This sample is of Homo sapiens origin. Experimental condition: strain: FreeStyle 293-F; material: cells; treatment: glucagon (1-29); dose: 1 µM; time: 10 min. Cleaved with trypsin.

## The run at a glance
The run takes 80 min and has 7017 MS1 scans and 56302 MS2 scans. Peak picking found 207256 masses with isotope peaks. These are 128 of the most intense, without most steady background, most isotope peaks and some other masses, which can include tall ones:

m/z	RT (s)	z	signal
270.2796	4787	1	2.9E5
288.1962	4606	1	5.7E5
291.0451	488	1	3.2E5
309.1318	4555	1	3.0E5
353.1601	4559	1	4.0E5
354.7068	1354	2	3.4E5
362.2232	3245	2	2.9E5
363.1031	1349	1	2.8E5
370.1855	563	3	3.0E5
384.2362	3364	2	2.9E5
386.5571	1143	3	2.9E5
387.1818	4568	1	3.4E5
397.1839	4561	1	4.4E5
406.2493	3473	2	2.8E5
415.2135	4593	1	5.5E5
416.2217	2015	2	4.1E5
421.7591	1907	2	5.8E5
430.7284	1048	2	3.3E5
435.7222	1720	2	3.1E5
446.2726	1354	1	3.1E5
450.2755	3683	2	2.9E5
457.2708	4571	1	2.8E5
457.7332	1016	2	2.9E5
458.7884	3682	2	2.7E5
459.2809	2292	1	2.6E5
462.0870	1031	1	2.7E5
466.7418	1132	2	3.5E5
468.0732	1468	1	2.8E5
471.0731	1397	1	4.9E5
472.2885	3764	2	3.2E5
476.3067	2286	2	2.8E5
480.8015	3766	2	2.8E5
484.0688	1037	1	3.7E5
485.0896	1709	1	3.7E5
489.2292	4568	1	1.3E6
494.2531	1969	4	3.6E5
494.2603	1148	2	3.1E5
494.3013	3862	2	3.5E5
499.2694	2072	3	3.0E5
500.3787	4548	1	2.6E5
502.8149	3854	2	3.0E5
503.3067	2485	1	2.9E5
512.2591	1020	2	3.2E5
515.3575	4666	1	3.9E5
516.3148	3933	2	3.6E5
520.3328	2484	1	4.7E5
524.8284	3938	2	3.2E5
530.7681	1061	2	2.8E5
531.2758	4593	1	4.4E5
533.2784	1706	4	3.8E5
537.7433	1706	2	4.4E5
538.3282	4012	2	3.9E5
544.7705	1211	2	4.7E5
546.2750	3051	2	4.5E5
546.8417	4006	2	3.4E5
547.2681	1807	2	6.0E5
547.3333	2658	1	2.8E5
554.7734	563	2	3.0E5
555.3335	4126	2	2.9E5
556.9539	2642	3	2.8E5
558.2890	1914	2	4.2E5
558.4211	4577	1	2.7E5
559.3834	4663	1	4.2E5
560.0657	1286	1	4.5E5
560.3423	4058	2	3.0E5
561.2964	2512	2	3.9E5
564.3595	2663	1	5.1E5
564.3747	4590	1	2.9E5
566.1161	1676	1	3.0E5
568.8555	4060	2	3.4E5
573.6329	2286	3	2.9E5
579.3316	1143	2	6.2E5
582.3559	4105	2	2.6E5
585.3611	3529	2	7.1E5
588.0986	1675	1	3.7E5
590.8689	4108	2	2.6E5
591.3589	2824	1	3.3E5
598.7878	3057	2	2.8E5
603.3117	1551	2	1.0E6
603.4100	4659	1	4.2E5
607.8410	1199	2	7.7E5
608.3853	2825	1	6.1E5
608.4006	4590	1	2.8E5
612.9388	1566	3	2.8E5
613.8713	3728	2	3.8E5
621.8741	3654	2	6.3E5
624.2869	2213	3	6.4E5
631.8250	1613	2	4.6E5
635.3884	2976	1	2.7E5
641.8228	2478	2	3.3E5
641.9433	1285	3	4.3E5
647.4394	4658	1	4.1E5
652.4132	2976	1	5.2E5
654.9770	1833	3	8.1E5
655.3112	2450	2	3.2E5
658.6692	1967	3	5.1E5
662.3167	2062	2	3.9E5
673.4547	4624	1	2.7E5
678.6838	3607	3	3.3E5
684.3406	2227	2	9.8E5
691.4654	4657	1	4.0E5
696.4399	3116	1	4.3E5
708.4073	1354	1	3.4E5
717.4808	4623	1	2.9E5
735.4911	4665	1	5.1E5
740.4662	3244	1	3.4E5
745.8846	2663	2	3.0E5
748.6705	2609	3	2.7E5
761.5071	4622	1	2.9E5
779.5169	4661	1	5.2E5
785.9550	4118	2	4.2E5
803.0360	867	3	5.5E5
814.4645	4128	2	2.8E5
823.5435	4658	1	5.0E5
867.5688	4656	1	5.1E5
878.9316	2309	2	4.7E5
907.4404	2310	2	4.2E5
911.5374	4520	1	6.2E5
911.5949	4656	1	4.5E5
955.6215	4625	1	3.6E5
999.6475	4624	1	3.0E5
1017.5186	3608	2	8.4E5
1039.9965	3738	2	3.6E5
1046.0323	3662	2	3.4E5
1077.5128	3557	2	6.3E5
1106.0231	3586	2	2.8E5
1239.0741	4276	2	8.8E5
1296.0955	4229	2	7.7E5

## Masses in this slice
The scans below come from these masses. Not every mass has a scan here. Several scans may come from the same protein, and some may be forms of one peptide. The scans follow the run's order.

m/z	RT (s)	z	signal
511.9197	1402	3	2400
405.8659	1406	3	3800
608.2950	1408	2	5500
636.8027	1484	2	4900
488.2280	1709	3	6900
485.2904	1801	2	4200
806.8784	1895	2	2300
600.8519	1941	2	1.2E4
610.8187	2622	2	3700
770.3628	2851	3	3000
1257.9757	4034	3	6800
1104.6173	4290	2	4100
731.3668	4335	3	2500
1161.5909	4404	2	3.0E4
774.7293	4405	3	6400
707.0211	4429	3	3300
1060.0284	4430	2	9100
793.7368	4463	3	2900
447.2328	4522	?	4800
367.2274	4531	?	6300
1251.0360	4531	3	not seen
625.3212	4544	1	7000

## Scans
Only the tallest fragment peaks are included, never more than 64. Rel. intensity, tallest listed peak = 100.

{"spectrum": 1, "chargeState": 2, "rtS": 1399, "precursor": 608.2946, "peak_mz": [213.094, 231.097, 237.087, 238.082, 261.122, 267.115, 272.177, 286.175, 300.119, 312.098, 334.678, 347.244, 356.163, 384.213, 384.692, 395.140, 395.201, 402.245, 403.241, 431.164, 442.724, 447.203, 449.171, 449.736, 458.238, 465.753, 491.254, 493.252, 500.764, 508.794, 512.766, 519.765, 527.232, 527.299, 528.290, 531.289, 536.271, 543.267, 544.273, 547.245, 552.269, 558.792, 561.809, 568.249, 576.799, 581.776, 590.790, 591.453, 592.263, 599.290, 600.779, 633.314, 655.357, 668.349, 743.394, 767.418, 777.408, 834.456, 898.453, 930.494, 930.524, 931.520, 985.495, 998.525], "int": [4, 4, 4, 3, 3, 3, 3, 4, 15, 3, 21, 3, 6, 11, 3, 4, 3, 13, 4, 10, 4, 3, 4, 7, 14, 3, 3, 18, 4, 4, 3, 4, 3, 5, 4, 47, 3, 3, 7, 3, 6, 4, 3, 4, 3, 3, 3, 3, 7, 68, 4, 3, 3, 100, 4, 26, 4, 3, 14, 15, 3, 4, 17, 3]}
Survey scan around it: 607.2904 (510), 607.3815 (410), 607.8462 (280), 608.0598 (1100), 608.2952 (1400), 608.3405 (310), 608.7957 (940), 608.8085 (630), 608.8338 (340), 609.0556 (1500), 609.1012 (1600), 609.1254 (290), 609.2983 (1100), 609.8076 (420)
Top hit: ETSMVHELNR (0.99)
From: Protein transport protein Sec61 subunit alpha isoform 1 (SEC61A1, P61619)
Assigned peaks: 668.349 = y5; 599.290 = parent-18^2+; 531.289 = y4; 767.418 = y6; 334.678 = y5^2+; 493.252 = y8^2+; 985.495 = y8; 300.119 = b3-18; 898.453 = y7; 402.245 = y3; 384.213 = y6^2+; 431.164 = b4-18; 449.736 = y7^2+; 449.171 = b4; 231.097 = b2

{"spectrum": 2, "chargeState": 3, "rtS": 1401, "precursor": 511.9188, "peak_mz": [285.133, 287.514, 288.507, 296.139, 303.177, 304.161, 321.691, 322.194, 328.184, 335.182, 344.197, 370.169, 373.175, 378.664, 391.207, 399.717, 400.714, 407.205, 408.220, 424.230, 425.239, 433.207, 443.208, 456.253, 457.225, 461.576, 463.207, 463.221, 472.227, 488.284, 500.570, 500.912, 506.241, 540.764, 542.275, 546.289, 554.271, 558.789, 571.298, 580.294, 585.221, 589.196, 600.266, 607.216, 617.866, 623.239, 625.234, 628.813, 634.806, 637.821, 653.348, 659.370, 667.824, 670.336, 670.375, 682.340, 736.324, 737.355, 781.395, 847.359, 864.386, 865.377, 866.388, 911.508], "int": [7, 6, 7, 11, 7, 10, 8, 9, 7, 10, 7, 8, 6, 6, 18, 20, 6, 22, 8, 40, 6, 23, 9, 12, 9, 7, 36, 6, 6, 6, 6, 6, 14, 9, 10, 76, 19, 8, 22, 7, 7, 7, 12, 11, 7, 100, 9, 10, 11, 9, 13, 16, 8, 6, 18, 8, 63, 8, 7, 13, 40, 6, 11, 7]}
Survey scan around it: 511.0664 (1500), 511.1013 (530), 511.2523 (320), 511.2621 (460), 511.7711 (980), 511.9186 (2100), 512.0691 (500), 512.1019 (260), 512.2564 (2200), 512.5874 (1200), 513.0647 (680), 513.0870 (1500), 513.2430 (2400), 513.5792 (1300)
Top hit: KGTHFVQLC[+57.0215]C[+57.0215]QR (0.99)
From: Methylcrotonoyl-CoA carboxylase beta chain, mitochondrial (MCCC2, Q9HCC0)
Assigned peaks: 623.239 = y4; 736.324 = y5; 424.230 = b4; 864.386 = y6; 463.207 = y3; 407.205 = b4-17; 571.298 = b5; 399.717 = b7^2+; 554.271 = b5-17; 670.375 = b6; 391.207 = b7-17^2+; 506.241 = parent-17^3+; 653.348 = b6-17; 847.359 = y6-17; 456.253 = b8^2+; 303.177 = y2; 781.395 = b7-17; 285.133 = int HF; 911.508 = b8; 488.284 = int FVQL

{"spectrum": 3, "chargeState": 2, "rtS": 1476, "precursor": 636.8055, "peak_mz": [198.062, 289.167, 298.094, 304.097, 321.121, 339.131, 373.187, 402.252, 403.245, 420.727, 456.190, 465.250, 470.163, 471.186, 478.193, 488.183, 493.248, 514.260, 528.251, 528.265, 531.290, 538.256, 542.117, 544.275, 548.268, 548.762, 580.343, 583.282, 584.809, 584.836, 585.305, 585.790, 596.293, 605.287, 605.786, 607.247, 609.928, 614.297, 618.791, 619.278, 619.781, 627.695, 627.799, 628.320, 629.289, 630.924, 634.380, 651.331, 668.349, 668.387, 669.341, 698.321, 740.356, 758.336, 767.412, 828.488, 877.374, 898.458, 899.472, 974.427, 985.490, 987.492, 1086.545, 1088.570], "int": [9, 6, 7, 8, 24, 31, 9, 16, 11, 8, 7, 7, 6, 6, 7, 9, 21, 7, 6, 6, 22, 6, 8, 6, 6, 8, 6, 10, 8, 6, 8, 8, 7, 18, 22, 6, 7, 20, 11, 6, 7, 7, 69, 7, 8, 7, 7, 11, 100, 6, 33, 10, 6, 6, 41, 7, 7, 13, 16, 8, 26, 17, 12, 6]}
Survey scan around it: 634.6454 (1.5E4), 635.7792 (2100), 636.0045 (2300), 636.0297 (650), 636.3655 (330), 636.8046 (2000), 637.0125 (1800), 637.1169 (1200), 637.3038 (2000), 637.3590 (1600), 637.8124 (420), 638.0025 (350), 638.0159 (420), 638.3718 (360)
Against scan 1, the neutral mass is about 57.02 Da heavier. Shared peaks include that scan's y3, y4, y5, y6, y7, y8 and y8^2+.
Top hit: [+57.0215]-ETSMVHELNR (0.80) / E[+57.0215]TSMVHELNR (0.10)
Too few site-determining ions to place the modification firmly.
From: Protein transport protein Sec61 subunit alpha isoform 1 (SEC61A1, P61619)
Assigned peaks for the leading candidate: 668.349 = y5; 627.799 = parent-18^2+; 767.412 = y6; 985.490 = y8; 531.290 = y4; 493.248 = y8^2+; 402.252 = y3; 898.458 = y7; 1086.545 = y9; 651.331 = y5-17; 488.183 = b4-18; 514.260 = y4-17; 289.167 = y2

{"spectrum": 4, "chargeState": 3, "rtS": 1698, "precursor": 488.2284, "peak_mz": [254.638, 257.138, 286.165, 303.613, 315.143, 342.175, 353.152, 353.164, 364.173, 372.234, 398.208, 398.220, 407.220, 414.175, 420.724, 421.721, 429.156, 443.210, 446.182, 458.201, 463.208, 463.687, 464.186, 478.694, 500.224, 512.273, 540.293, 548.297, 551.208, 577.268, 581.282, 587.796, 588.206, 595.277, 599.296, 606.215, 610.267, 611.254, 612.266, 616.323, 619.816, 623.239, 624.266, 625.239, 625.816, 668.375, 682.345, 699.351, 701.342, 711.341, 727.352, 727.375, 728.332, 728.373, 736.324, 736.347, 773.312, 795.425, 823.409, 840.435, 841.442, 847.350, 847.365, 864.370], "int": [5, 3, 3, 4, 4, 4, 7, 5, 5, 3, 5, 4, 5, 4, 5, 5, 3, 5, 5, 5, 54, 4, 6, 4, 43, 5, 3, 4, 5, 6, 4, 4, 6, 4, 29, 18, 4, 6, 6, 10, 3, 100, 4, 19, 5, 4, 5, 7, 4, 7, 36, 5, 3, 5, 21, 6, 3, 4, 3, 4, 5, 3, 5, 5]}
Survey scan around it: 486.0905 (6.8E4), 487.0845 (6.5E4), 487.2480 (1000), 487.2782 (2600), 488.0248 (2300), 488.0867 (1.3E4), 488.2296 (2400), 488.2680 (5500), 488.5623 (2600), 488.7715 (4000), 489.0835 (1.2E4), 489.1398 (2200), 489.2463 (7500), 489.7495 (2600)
Against scan 2, the neutral mass is about 71.07 Da lighter. Shared peaks include scan 2's y3, y4, y5 and y6. Moved by the same mass, divided by the ion's charge: scan 2's b4 to 353.152 (b3 here), b5 to 500.224 (b4 here), b6 to 599.296 (b5 here), b8 to 840.435 (b7 here), b8^2+ to 420.724 (b7^2+ here).
Top hit: [+57.0215]-GTHFVQLC[+57.0215]C[+57.0215]QR (0.50) / GTH[+57.0215]FVQLC[+57.0215]C[+57.0215]QR (0.20)
Too few site-determining ions to place the modification firmly.
From: Methylcrotonoyl-CoA carboxylase beta chain, mitochondrial (MCCC2, Q9HCC0), if the peptide is right
Assigned peaks for the leading candidate: 623.239 = y4; 463.208 = y3; 500.224 = b4; 727.352 = b6; 599.296 = b5; 736.324 = y5; 606.215 = y4-17; 353.152 = b3; 864.370 = y6; 420.724 = b7^2+; 446.182 = y3-17; 840.435 = b7; 303.613 = y4-17^2+; 581.282 = b5-18; 847.350 = y6-17; 823.409 = b7-17

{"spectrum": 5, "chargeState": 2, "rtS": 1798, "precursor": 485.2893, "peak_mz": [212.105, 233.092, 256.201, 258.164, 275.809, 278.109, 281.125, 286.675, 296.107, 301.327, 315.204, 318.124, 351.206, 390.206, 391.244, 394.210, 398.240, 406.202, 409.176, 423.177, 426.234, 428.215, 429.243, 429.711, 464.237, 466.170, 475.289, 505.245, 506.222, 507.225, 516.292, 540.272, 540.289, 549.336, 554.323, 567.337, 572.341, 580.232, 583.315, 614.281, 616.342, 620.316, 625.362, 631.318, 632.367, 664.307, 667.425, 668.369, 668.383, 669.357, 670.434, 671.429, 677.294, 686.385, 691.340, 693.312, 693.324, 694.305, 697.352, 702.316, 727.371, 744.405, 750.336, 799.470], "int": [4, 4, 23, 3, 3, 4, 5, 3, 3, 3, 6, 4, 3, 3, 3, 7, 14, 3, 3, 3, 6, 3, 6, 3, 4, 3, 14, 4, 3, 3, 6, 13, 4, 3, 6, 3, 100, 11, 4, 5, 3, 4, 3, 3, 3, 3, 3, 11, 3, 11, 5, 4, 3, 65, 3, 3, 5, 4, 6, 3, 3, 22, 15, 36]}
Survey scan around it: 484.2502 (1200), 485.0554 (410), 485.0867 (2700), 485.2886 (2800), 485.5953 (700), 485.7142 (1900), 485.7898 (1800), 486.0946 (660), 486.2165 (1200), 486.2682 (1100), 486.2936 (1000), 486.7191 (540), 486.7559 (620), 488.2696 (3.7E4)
Top hit: [+57.0215]-LLNPSLQK (0.90)
From: Exportin-5 (XPO5, Q9HAV4)
Assigned peaks: 572.341 = y5; 686.385 = y6; 799.470 = y7; 256.201 = a2; 398.240 = b3; 475.289 = y4; 668.369 = y6-18; 669.357 = y6-17; 426.234 = int PSLQ; 212.105 = int NP; 286.675 = y5^2+

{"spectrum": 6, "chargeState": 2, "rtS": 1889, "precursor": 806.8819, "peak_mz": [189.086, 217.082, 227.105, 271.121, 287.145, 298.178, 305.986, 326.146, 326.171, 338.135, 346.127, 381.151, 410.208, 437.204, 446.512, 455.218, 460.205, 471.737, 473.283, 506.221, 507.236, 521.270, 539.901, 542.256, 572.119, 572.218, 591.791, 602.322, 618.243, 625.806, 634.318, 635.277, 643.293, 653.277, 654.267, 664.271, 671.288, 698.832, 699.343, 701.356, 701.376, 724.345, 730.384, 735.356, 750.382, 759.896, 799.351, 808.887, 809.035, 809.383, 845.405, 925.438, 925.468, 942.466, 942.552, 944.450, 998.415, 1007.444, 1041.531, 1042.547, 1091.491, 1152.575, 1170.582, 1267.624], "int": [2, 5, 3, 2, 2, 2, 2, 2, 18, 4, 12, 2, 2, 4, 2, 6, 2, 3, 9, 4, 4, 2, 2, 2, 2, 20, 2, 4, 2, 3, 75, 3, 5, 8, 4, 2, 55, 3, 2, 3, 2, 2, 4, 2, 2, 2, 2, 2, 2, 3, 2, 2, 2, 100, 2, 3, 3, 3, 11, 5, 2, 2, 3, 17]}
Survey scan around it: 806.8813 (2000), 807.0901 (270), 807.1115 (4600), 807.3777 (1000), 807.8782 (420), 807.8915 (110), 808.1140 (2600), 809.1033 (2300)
Top hit: SEEPEVPDQEGLQR (0.99)
From: Protein spinster homolog 1 (SPNS1, Q9H2V7)
Assigned peaks: 942.466 = y8; 634.318 = y11^2+; 671.288 = b6; 572.218 = b5; 326.171 = int PEV; 1267.624 = y11; 346.127 = b3; 1041.531 = y9; 473.283 = y4; 653.277 = b6-18; 643.293 = a6; 217.082 = b2; 602.322 = y5; 730.384 = y6; 698.832 = y12^2+; 625.806 = y11-17^2+; 471.737 = y8^2+; 1170.582 = y10; 1152.575 = y10-18; 925.438 = y8-17; 189.086 = a2; 845.405 = y7; 521.270 = y9^2+

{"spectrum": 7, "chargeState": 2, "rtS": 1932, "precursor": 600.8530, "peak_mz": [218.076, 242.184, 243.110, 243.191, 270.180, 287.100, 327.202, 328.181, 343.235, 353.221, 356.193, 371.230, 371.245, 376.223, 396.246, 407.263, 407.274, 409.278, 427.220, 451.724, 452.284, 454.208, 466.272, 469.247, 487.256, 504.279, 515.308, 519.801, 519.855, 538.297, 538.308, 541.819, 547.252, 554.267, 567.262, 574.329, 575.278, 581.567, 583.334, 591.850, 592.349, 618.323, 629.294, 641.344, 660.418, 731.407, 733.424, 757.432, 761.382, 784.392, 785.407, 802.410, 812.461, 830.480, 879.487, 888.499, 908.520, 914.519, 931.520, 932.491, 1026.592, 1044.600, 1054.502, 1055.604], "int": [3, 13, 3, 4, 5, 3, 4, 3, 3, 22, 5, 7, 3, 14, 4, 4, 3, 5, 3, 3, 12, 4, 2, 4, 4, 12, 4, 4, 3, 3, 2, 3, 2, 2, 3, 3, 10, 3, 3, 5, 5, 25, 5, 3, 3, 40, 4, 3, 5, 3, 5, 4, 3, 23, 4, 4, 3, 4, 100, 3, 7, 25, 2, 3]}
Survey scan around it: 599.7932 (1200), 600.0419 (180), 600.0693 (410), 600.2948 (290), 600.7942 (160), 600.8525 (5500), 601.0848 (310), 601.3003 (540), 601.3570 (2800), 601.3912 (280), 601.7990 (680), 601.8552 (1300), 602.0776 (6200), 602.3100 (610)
Top hit: [+57.0215]-VLTVINQTQK (0.80)
From: Large ribosomal subunit protein uL29 (RPL35, P42766), if the peptide is right
Assigned peaks: 931.520 = y8; 731.407 = y6; 1044.600 = y9; 618.323 = y5; 830.480 = y7; 353.221 = b3-18; 376.223 = y3; 242.184 = a2; 504.279 = y4; 452.284 = b4-18; 1026.592 = y9-18; 371.230 = b3; 592.349 = parent-17^2+; 591.850 = parent-18^2+; 270.180 = b2; 356.193 = int INQ; 327.202 = int VIN; 487.256 = y4-17; 343.235 = a3; 812.461 = y7-18; 243.110 = int NQ; 908.520 = b8-18; 466.272 = y8^2+

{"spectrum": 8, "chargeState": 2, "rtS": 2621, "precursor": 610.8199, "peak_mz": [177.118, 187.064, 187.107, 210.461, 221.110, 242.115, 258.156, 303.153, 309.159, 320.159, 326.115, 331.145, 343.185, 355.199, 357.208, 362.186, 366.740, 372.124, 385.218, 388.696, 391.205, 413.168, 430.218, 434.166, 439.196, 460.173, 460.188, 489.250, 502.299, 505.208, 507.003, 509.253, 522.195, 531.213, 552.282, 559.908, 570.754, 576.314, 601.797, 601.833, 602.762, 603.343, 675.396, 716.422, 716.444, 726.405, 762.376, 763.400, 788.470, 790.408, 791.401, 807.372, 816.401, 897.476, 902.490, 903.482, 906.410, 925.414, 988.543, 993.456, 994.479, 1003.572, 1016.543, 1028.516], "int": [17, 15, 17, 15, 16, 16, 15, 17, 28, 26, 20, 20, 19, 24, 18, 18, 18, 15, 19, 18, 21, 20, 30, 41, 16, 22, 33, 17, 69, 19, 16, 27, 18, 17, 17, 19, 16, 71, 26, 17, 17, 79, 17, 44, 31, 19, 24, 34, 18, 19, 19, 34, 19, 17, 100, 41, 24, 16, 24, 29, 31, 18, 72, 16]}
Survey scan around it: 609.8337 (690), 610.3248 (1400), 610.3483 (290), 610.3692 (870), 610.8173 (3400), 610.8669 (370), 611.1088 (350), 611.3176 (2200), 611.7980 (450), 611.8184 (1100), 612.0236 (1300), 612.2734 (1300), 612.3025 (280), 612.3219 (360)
Top hit: [+57.0215]-FNDALTVVER (0.90)
From: Exportin-6 (XPO6, Q96QU8)
Assigned peaks: 902.490 = y8; 603.343 = y5; 1016.543 = y9; 502.299 = y4; 716.422 = y6; 434.166 = b3; 385.218 = y3-18; 505.208 = b4; 1028.516 = b9-18

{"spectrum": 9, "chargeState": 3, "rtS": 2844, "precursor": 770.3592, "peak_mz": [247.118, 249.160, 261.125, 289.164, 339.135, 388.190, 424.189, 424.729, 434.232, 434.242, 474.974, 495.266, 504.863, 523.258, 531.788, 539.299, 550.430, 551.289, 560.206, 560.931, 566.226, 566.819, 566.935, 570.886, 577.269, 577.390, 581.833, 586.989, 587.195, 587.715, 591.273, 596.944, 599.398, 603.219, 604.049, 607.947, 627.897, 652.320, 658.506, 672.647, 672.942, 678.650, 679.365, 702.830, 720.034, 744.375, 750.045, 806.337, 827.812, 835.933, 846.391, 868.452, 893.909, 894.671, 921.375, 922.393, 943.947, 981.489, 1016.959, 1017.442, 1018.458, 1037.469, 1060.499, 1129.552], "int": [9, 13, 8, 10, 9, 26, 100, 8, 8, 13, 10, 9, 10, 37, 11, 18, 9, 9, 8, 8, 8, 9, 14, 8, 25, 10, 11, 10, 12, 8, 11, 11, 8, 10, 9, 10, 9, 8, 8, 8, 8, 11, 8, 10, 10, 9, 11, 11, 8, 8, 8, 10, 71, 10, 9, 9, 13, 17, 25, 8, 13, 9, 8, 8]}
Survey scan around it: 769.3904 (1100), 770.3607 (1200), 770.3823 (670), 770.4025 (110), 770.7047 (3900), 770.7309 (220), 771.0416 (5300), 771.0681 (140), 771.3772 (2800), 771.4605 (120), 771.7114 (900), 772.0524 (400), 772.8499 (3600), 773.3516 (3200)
Top hit: YIM[+15.9949]VPSGNM[+15.9949]GVFDPTEIHNR (0.90)
From: Protein cornichon homolog 4 (CNIH4, Q9P003)
Assigned peaks: 424.189 = b3; 893.909 = y16^2+; 523.258 = b4; 1016.959 = y18^2+; 539.299 = y4; 981.489 = y8; 249.160 = a2; 1018.458 = b10-64; 289.164 = y2; 495.266 = a4; 424.729 = y7-18^2+

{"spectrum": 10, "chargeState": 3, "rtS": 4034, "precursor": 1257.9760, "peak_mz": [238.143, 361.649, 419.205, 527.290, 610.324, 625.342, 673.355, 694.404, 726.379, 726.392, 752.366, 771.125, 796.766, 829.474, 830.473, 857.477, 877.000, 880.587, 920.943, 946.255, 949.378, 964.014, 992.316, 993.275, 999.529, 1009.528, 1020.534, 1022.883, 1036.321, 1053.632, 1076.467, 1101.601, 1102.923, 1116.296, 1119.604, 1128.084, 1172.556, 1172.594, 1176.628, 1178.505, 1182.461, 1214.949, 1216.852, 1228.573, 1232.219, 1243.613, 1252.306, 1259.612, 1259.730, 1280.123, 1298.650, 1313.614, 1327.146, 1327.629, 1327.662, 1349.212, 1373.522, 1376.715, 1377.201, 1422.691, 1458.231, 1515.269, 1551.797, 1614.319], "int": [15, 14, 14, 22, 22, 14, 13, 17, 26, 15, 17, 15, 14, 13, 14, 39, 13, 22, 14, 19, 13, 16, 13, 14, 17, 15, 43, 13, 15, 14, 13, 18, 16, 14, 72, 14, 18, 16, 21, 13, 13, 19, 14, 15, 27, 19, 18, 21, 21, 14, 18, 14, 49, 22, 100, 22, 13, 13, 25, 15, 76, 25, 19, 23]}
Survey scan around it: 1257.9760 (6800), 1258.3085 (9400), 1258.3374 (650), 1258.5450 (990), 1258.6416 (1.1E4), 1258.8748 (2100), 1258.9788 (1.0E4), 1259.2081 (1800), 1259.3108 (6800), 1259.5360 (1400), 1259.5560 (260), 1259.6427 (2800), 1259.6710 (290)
Top hit: GSITSVQAIYVPADDLTDPAPATTFAH[+57.0215]LDATTVLSR (0.25) / GSITSVQAIYVPADDLTDPAPATTFAHLD[+57.0215]ATTVLSR (0.05)
Too few site-determining ions to place the modification firmly.
From: ATP synthase F(1) complex subunit beta, mitochondrial (ATP5F1B, P06576), if the peptide is right
Assigned peaks for the leading candidate: 1458.231 = y27^2+; 1119.604 = b11; 1327.146 = y25^2+; 1020.534 = b10; 857.477 = b9; 726.379 = b8-18; 1614.319 = y30^2+; 527.290 = b6-18; 1101.601 = b11-18; 1252.306 = parent-17^3+; 1128.084 = y21^2+; 673.355 = b7; 1376.715 = y26^2+

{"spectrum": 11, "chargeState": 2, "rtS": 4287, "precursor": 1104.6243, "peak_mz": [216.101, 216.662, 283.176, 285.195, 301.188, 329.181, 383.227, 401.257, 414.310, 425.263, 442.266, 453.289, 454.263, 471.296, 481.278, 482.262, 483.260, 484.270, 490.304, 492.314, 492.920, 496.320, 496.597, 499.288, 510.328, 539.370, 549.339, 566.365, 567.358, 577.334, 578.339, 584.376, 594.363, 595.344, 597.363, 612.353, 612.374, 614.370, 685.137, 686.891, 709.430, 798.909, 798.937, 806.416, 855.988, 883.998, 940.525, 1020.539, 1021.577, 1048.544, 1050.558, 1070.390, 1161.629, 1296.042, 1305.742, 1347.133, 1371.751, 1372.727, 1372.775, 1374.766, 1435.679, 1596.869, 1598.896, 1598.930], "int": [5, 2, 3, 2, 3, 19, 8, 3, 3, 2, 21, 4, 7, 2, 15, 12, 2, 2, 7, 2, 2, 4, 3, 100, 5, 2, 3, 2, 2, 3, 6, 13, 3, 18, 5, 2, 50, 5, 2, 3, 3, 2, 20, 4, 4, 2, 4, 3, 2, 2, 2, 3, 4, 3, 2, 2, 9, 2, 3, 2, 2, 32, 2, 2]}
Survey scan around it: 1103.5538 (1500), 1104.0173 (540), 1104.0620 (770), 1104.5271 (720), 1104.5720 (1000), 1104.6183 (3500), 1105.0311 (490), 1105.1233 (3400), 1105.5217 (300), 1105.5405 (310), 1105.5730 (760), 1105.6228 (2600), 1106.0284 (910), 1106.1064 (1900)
Top hit: [+57.0215]-SAILGLPQPLLELNDSPVFK (0.70)
From: Exportin-5 (XPO5, Q9HAV4), if the peptide is right
Assigned peaks: 499.288 = b5; 612.374 = b6; 1596.869 = y14; 442.266 = b4; 798.937 = y14^2+; 329.181 = b3; 481.278 = b5-18; 584.376 = a6; 1371.751 = y12; 490.304 = y4; 216.101 = b2; 940.525 = y17^2+; 1161.629 = y10; 806.416 = y7; 301.188 = a3; 594.363 = b6-18; 577.334 = y5; 549.339 = int PQPLL; 709.430 = b7; 883.998 = y16^2+; 471.296 = a5; 1048.544 = y9

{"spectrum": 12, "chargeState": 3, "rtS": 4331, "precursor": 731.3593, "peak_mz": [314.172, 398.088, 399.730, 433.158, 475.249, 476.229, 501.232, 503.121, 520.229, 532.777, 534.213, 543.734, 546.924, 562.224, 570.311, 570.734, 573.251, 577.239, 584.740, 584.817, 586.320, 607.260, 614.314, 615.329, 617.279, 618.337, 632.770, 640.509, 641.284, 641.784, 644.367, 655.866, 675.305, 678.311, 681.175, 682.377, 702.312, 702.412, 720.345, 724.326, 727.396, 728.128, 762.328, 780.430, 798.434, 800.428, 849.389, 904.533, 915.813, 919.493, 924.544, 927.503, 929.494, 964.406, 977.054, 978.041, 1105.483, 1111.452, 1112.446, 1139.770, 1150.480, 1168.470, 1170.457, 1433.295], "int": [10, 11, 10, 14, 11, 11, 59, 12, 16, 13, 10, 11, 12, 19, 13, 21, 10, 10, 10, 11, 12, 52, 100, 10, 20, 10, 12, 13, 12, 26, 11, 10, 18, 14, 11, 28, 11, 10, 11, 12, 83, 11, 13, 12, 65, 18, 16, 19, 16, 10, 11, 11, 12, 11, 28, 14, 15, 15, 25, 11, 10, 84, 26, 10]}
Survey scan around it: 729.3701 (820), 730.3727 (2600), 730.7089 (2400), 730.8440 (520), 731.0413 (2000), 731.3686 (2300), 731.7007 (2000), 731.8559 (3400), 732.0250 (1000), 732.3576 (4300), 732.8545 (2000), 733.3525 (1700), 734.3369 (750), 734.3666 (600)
Top hit: [+57.0215]-SLQDIIAILGM[+15.9949]DELSEEDK (0.75)
From: ATP synthase F(1) complex subunit beta, mitochondrial (ATP5F1B, P06576), if the peptide is right
Assigned peaks: 614.314 = b5; 1168.470 = y10; 727.396 = b6; 798.434 = b7; 501.232 = b4; 607.260 = y5; 520.229 = y4; 849.389 = y7; 1111.452 = y9; 641.284 = y11^2+; 780.430 = b7-18; 586.320 = a5; 632.770 = y11-17^2+; 964.406 = y8; 720.345 = y6; 584.740 = y10^2+

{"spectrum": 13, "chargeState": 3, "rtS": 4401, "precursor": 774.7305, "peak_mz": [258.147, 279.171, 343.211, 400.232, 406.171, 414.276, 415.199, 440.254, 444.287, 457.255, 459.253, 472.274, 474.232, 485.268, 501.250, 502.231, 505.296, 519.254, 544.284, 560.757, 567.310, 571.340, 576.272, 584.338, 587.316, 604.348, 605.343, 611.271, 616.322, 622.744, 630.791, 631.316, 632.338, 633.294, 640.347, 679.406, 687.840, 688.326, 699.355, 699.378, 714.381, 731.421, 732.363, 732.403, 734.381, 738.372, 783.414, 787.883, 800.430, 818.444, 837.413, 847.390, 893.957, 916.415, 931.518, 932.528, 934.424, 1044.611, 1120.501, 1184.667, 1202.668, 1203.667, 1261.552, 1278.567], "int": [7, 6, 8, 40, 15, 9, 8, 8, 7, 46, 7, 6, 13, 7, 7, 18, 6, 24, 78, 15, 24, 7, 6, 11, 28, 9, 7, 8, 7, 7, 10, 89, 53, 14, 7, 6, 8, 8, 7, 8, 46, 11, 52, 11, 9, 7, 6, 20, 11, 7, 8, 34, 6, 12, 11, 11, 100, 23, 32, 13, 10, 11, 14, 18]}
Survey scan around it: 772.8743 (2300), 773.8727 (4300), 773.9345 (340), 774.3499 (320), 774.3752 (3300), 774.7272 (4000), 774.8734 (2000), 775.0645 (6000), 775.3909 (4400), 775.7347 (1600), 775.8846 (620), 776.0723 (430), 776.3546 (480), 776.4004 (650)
Top hit: FSGNLLVSLLGTWSDTSSGGPAR (0.99)
From: Protein transport protein Sec61 subunit alpha isoform 1 (SEC61A1, P61619)
Assigned peaks: 934.424 = y10; 631.316 = y7; 544.284 = y6; 632.338 = b6; 732.363 = y8; 457.255 = y5; 714.381 = b7-17; 400.232 = y4; 847.390 = y9; 1120.501 = y11; 519.254 = b5; 1044.611 = b10; 787.883 = y16-17^2+; 1278.567 = y13; 502.231 = b5-17; 560.757 = y11^2+; 406.171 = b4; 1261.552 = y13-17; 1184.667 = b12-18; 916.415 = y10-18; 932.528 = b9 isotope; 800.430 = b8-18; 931.518 = b9; 1203.667 = b12 isotope; 731.421 = b7; 1202.668 = b12; 630.791 = y13-18^2+; 604.348 = a6; 837.413 = y17-17^2+; 415.199 = y9-18^2+; 611.271 = y12^2+; 343.211 = y3; 501.250 = b5-18; 818.444 = b8; 893.957 = y18-17^2+

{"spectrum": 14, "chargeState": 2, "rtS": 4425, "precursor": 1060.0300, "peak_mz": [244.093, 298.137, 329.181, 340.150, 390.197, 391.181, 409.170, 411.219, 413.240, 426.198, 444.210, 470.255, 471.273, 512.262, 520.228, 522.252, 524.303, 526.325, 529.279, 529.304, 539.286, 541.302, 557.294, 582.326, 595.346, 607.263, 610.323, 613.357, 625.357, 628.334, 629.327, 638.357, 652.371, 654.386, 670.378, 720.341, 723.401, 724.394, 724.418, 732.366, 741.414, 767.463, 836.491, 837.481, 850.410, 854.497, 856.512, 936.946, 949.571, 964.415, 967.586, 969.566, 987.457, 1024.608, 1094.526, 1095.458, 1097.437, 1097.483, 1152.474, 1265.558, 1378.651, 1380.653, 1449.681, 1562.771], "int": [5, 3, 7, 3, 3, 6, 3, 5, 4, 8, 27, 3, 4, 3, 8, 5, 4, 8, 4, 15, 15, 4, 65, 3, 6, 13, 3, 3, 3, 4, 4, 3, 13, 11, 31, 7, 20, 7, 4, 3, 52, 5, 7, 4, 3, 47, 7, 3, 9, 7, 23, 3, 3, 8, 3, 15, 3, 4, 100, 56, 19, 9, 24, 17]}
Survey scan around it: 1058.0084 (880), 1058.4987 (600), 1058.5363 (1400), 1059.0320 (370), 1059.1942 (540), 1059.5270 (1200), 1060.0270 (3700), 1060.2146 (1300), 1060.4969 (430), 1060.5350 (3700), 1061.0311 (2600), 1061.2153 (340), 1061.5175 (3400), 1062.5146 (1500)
Top hit: SLQDIIAILGMDELSEEDK (0.99)
From: ATP synthase F(1) complex subunit beta, mitochondrial (ATP5F1B, P06576)
Assigned peaks: 1152.474 = y10; 557.294 = b5; 1265.558 = y11; 741.414 = b7; 854.497 = b8; 670.378 = b6; 444.210 = b4; 1449.681 = y13; 967.586 = b9; 723.401 = b7-18; 1378.651 = y12; 1562.771 = y14; 539.286 = b5-18; 1095.458 = y9; 607.263 = y5; 652.371 = b6-18; 949.571 = b9-18; 520.228 = y4; 426.198 = b4-18; 1024.608 = b10; 964.415 = y8; 329.181 = b3; 724.394 = b7-17; 720.341 = y6; 836.491 = b8-18; 391.181 = y3; 244.093 = int QD; 837.481 = b8-17; 413.240 = int DIIA

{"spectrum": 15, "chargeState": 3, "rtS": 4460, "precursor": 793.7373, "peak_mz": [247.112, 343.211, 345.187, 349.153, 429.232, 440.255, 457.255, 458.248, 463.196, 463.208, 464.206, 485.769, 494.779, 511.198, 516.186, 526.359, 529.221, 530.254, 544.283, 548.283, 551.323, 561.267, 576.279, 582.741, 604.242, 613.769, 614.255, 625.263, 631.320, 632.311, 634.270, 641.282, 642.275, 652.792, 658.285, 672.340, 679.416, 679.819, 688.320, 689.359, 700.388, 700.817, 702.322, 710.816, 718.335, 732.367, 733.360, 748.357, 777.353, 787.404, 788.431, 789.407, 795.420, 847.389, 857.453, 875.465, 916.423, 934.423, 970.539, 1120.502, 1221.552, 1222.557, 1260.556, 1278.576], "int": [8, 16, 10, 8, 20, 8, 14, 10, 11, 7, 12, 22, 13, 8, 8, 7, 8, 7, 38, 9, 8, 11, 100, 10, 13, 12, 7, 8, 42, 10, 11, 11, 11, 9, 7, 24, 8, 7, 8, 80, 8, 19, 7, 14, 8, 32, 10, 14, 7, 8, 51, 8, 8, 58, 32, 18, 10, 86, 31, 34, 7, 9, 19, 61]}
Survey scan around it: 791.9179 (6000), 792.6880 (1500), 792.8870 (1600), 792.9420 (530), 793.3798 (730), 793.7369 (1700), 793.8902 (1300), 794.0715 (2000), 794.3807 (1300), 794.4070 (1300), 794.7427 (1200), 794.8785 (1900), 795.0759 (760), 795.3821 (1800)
Relative to scan 13, the neutral mass is about 57.02 Da heavier. Recurring here: scan 13's y5, y6, y7, y8, y9, y10, y11 and y13. Moved by the same mass: scan 13's b4 to 463.196, b5 to 576.279, b6 to 689.359, b7 to 788.431, b8 to 875.465.
Top hit: [+57.0215]-FSGNLLVSLLGTWSDTSSGGPAR (0.65)
From: Protein transport protein Sec61 subunit alpha isoform 1 (SEC61A1, P61619), if the peptide is right
Assigned peaks: 576.279 = b5; 934.423 = y10; 689.359 = b6; 1278.576 = y13; 847.389 = y9; 788.431 = b7; 631.320 = y7; 544.283 = y6; 1120.502 = y11; 732.367 = y8; 857.453 = b8-18; 970.539 = b9-18; 672.340 = b6-17; 1260.556 = y13-18; 875.465 = b8; 343.211 = y3; 457.255 = y5; 463.196 = b4; 916.423 = y10-18; 548.283 = a5; 1222.557 = y12 isotope; 349.153 = b3; 1221.552 = y12

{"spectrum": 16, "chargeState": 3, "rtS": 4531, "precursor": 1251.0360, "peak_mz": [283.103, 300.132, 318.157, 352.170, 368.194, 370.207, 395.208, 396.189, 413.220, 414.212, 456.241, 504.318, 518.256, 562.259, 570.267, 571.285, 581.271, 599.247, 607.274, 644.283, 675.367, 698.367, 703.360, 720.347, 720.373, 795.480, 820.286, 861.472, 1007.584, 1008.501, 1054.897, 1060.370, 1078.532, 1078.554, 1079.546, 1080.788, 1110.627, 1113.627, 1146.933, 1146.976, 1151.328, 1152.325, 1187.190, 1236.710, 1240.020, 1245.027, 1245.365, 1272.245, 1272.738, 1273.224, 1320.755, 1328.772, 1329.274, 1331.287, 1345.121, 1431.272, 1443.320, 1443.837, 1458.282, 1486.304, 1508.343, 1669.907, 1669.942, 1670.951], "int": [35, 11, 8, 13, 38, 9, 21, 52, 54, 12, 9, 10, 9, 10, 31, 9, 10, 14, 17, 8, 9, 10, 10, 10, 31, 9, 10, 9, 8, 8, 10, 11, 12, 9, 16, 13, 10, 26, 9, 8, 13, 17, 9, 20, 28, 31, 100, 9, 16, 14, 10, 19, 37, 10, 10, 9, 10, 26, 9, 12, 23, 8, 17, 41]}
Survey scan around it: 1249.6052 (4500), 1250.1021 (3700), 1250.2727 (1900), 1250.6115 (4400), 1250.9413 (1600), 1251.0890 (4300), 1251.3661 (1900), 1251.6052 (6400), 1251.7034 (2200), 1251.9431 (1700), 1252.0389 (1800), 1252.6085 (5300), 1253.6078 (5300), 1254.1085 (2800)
Top hit: none found

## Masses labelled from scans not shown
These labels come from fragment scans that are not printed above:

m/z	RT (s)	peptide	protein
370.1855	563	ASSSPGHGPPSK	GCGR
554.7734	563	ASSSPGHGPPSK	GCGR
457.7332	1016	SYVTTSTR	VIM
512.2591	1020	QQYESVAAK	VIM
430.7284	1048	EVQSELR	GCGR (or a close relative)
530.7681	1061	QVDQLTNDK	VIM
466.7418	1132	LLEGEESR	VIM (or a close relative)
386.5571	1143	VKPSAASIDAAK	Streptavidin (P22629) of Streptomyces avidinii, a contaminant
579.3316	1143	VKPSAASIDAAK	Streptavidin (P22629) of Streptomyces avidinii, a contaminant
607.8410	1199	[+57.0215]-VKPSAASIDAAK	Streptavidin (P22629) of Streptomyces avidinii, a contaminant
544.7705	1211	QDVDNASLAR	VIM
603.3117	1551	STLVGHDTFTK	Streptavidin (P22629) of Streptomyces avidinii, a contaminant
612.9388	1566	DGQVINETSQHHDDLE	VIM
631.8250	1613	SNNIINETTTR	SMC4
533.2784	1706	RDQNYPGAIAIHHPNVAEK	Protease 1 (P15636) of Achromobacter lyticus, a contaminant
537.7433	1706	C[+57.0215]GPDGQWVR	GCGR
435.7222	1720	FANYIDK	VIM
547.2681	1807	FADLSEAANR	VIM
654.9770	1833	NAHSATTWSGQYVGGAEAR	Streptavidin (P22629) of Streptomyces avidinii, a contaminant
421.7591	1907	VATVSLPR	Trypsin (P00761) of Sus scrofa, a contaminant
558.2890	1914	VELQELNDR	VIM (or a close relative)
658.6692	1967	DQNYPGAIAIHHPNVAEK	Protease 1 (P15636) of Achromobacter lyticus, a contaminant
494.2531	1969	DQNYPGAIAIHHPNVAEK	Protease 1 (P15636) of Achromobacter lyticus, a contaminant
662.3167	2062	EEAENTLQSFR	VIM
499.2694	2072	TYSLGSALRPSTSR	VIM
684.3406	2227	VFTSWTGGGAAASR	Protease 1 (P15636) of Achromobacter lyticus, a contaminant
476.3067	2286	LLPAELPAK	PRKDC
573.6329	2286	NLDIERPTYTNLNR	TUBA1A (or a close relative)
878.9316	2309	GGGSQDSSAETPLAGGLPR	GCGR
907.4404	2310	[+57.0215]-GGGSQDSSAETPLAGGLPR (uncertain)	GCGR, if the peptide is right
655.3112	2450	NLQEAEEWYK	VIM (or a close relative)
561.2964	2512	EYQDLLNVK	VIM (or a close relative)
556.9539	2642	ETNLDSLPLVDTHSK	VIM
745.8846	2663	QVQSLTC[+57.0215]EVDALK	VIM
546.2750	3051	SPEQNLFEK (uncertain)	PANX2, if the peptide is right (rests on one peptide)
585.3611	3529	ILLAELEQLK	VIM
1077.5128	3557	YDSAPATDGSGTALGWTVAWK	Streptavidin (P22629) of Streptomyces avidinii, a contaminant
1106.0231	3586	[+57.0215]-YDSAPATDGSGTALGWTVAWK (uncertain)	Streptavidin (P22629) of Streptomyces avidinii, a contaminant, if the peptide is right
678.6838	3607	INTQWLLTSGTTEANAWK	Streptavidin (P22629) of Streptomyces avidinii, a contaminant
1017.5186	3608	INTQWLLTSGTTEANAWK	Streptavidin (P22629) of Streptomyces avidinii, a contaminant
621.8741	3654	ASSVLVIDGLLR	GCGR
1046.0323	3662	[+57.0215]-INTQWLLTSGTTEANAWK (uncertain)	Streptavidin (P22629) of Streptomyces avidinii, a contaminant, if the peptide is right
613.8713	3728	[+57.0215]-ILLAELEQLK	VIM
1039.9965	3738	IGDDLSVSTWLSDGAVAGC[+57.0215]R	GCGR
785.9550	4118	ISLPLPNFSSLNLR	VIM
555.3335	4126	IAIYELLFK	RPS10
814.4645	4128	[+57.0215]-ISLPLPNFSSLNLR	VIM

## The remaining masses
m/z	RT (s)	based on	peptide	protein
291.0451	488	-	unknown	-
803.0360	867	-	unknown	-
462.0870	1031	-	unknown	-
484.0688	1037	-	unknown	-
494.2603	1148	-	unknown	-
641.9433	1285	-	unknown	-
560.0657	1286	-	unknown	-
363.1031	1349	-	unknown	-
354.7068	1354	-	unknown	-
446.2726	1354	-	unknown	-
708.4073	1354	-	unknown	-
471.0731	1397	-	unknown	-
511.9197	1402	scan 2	KGTHFVQLC[+57.0215]C[+57.0215]QR	MCCC2
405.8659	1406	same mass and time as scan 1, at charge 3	ETSMVHELNR	SEC61A1
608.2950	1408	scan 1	ETSMVHELNR	SEC61A1
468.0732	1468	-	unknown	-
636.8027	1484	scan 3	[+57.0215]-ETSMVHELNR (site uncertain)	SEC61A1
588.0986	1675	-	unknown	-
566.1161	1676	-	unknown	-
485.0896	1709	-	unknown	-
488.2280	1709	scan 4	[+57.0215]-GTHFVQLC[+57.0215]C[+57.0215]QR (uncertain)	MCCC2, if the peptide is right
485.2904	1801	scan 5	[+57.0215]-LLNPSLQK	XPO5
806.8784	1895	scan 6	SEEPEVPDQEGLQR	SPNS1
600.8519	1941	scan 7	[+57.0215]-VLTVINQTQK (uncertain)	RPL35, if the peptide is right
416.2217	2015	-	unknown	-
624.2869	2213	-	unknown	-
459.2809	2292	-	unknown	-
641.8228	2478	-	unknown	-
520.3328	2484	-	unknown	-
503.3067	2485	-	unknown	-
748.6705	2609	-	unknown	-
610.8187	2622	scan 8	[+57.0215]-FNDALTVVER	XPO6
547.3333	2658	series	probably a PEG-type polymer or detergent, in a series 44.026 Da apart in neutral mass	-
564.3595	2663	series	probably a PEG-type polymer or detergent, in a series 44.026 Da apart in neutral mass	-
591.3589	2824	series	probably a PEG-type polymer or detergent, in a series 44.026 Da apart in neutral mass	-
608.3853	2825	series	probably a PEG-type polymer or detergent, in a series 44.026 Da apart in neutral mass	-
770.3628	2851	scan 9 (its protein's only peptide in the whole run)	YIM[+15.9949]VPSGNM[+15.9949]GVFDPTEIHNR	CNIH4 (rests on one peptide)
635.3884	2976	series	probably a PEG-type polymer or detergent, in a series 44.026 Da apart in neutral mass	-
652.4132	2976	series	probably a PEG-type polymer or detergent, in a series 44.026 Da apart in neutral mass	-
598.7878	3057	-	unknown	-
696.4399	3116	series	probably a PEG-type polymer or detergent, in a series 44.026 Da apart in neutral mass	-
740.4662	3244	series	probably a PEG-type polymer or detergent, in a series 44.026 Da apart in neutral mass	-
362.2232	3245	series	probably a PEG-type polymer or detergent, in a series 44.026 Da apart in neutral mass	-
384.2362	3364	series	probably a PEG-type polymer or detergent, in a series 44.026 Da apart in neutral mass	-
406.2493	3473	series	probably a PEG-type polymer or detergent, in a series 44.026 Da apart in neutral mass	-
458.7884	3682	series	probably a PEG-type polymer or detergent, in a series 44.026 Da apart in neutral mass	-
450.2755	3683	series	probably a PEG-type polymer or detergent, in a series 44.026 Da apart in neutral mass	-
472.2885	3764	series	probably a PEG-type polymer or detergent, in a series 44.026 Da apart in neutral mass	-
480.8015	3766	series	probably a PEG-type polymer or detergent, in a series 44.026 Da apart in neutral mass	-
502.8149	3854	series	probably a PEG-type polymer or detergent, in a series 44.026 Da apart in neutral mass	-
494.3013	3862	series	probably a PEG-type polymer or detergent, in a series 44.026 Da apart in neutral mass	-
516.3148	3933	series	probably a PEG-type polymer or detergent, in a series 44.026 Da apart in neutral mass	-
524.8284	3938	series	probably a PEG-type polymer or detergent, in a series 44.026 Da apart in neutral mass	-
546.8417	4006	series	probably a PEG-type polymer or detergent, in a series 44.026 Da apart in neutral mass	-
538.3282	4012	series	probably a PEG-type polymer or detergent, in a series 44.026 Da apart in neutral mass	-
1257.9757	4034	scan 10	GSITSVQAIYVPADDLTDPAPATTFAH[+57.0215]LDATTVLSR (only a guess)	ATP5F1B, if the peptide is right
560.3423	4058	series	probably a PEG-type polymer or detergent, in a series 44.026 Da apart in neutral mass	-
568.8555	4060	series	probably a PEG-type polymer or detergent, in a series 44.026 Da apart in neutral mass	-
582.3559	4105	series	probably a PEG-type polymer or detergent, in a series 44.026 Da apart in neutral mass	-
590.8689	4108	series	probably a PEG-type polymer or detergent, in a series 44.026 Da apart in neutral mass	-
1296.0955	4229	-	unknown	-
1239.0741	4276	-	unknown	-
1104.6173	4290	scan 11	[+57.0215]-SAILGLPQPLLELNDSPVFK (uncertain)	XPO5, if the peptide is right
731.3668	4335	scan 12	[+57.0215]-SLQDIIAILGM[+15.9949]DELSEEDK (uncertain)	ATP5F1B, if the peptide is right
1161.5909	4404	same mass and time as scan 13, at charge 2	FSGNLLVSLLGTWSDTSSGGPAR	SEC61A1
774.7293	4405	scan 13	FSGNLLVSLLGTWSDTSSGGPAR	SEC61A1
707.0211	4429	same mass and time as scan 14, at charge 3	SLQDIIAILGMDELSEEDK	ATP5F1B
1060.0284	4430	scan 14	SLQDIIAILGMDELSEEDK	ATP5F1B
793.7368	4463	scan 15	[+57.0215]-FSGNLLVSLLGTWSDTSSGGPAR (uncertain)	SEC61A1, if the peptide is right
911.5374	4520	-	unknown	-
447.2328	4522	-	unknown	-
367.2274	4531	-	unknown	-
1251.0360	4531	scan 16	unknown	-
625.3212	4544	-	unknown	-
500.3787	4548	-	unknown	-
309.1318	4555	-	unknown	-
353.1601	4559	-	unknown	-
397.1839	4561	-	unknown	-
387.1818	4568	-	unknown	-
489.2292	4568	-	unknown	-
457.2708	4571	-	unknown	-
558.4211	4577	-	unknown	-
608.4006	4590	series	probably a PEG-type polymer or detergent, in a series 44.026 Da apart in neutral mass	-
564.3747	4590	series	probably a PEG-type polymer or detergent, in a series 44.026 Da apart in neutral mass	-
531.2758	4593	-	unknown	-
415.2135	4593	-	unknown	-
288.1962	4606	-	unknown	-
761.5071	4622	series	probably a PEG-type polymer or detergent, in a series 44.026 Da apart in neutral mass	-
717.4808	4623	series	probably a PEG-type polymer or detergent, in a series 44.026 Da apart in neutral mass	-
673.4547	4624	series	probably a PEG-type polymer or detergent, in a series 44.026 Da apart in neutral mass	-
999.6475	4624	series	probably a PEG-type polymer or detergent, in a series 44.026 Da apart in neutral mass	-
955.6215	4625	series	probably a PEG-type polymer or detergent, in a series 44.026 Da apart in neutral mass	-
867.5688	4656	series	probably a PEG-type polymer or detergent, in a series 44.026 Da apart in neutral mass	-
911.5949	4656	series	probably a PEG-type polymer or detergent, in a series 44.026 Da apart in neutral mass	-
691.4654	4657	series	probably a PEG-type polymer or detergent, in a series 44.026 Da apart in neutral mass	-
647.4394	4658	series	probably a PEG-type polymer or detergent, in a series 44.026 Da apart in neutral mass	-
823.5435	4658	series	probably a PEG-type polymer or detergent, in a series 44.026 Da apart in neutral mass	-
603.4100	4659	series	probably a PEG-type polymer or detergent, in a series 44.026 Da apart in neutral mass	-
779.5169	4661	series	probably a PEG-type polymer or detergent, in a series 44.026 Da apart in neutral mass	-
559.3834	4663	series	probably a PEG-type polymer or detergent, in a series 44.026 Da apart in neutral mass	-
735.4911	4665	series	probably a PEG-type polymer or detergent, in a series 44.026 Da apart in neutral mass	-
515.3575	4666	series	probably a PEG-type polymer or detergent, in a series 44.026 Da apart in neutral mass	-
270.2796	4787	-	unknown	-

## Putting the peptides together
- Scans 1, 3 and 13: 2 peptides of Protein transport protein Sec61 subunit alpha isoform 1 (SEC61A1, P61619). These scans cover residues 312-334 and 406-415 of its 476 residues. Scan 15 may belong here too.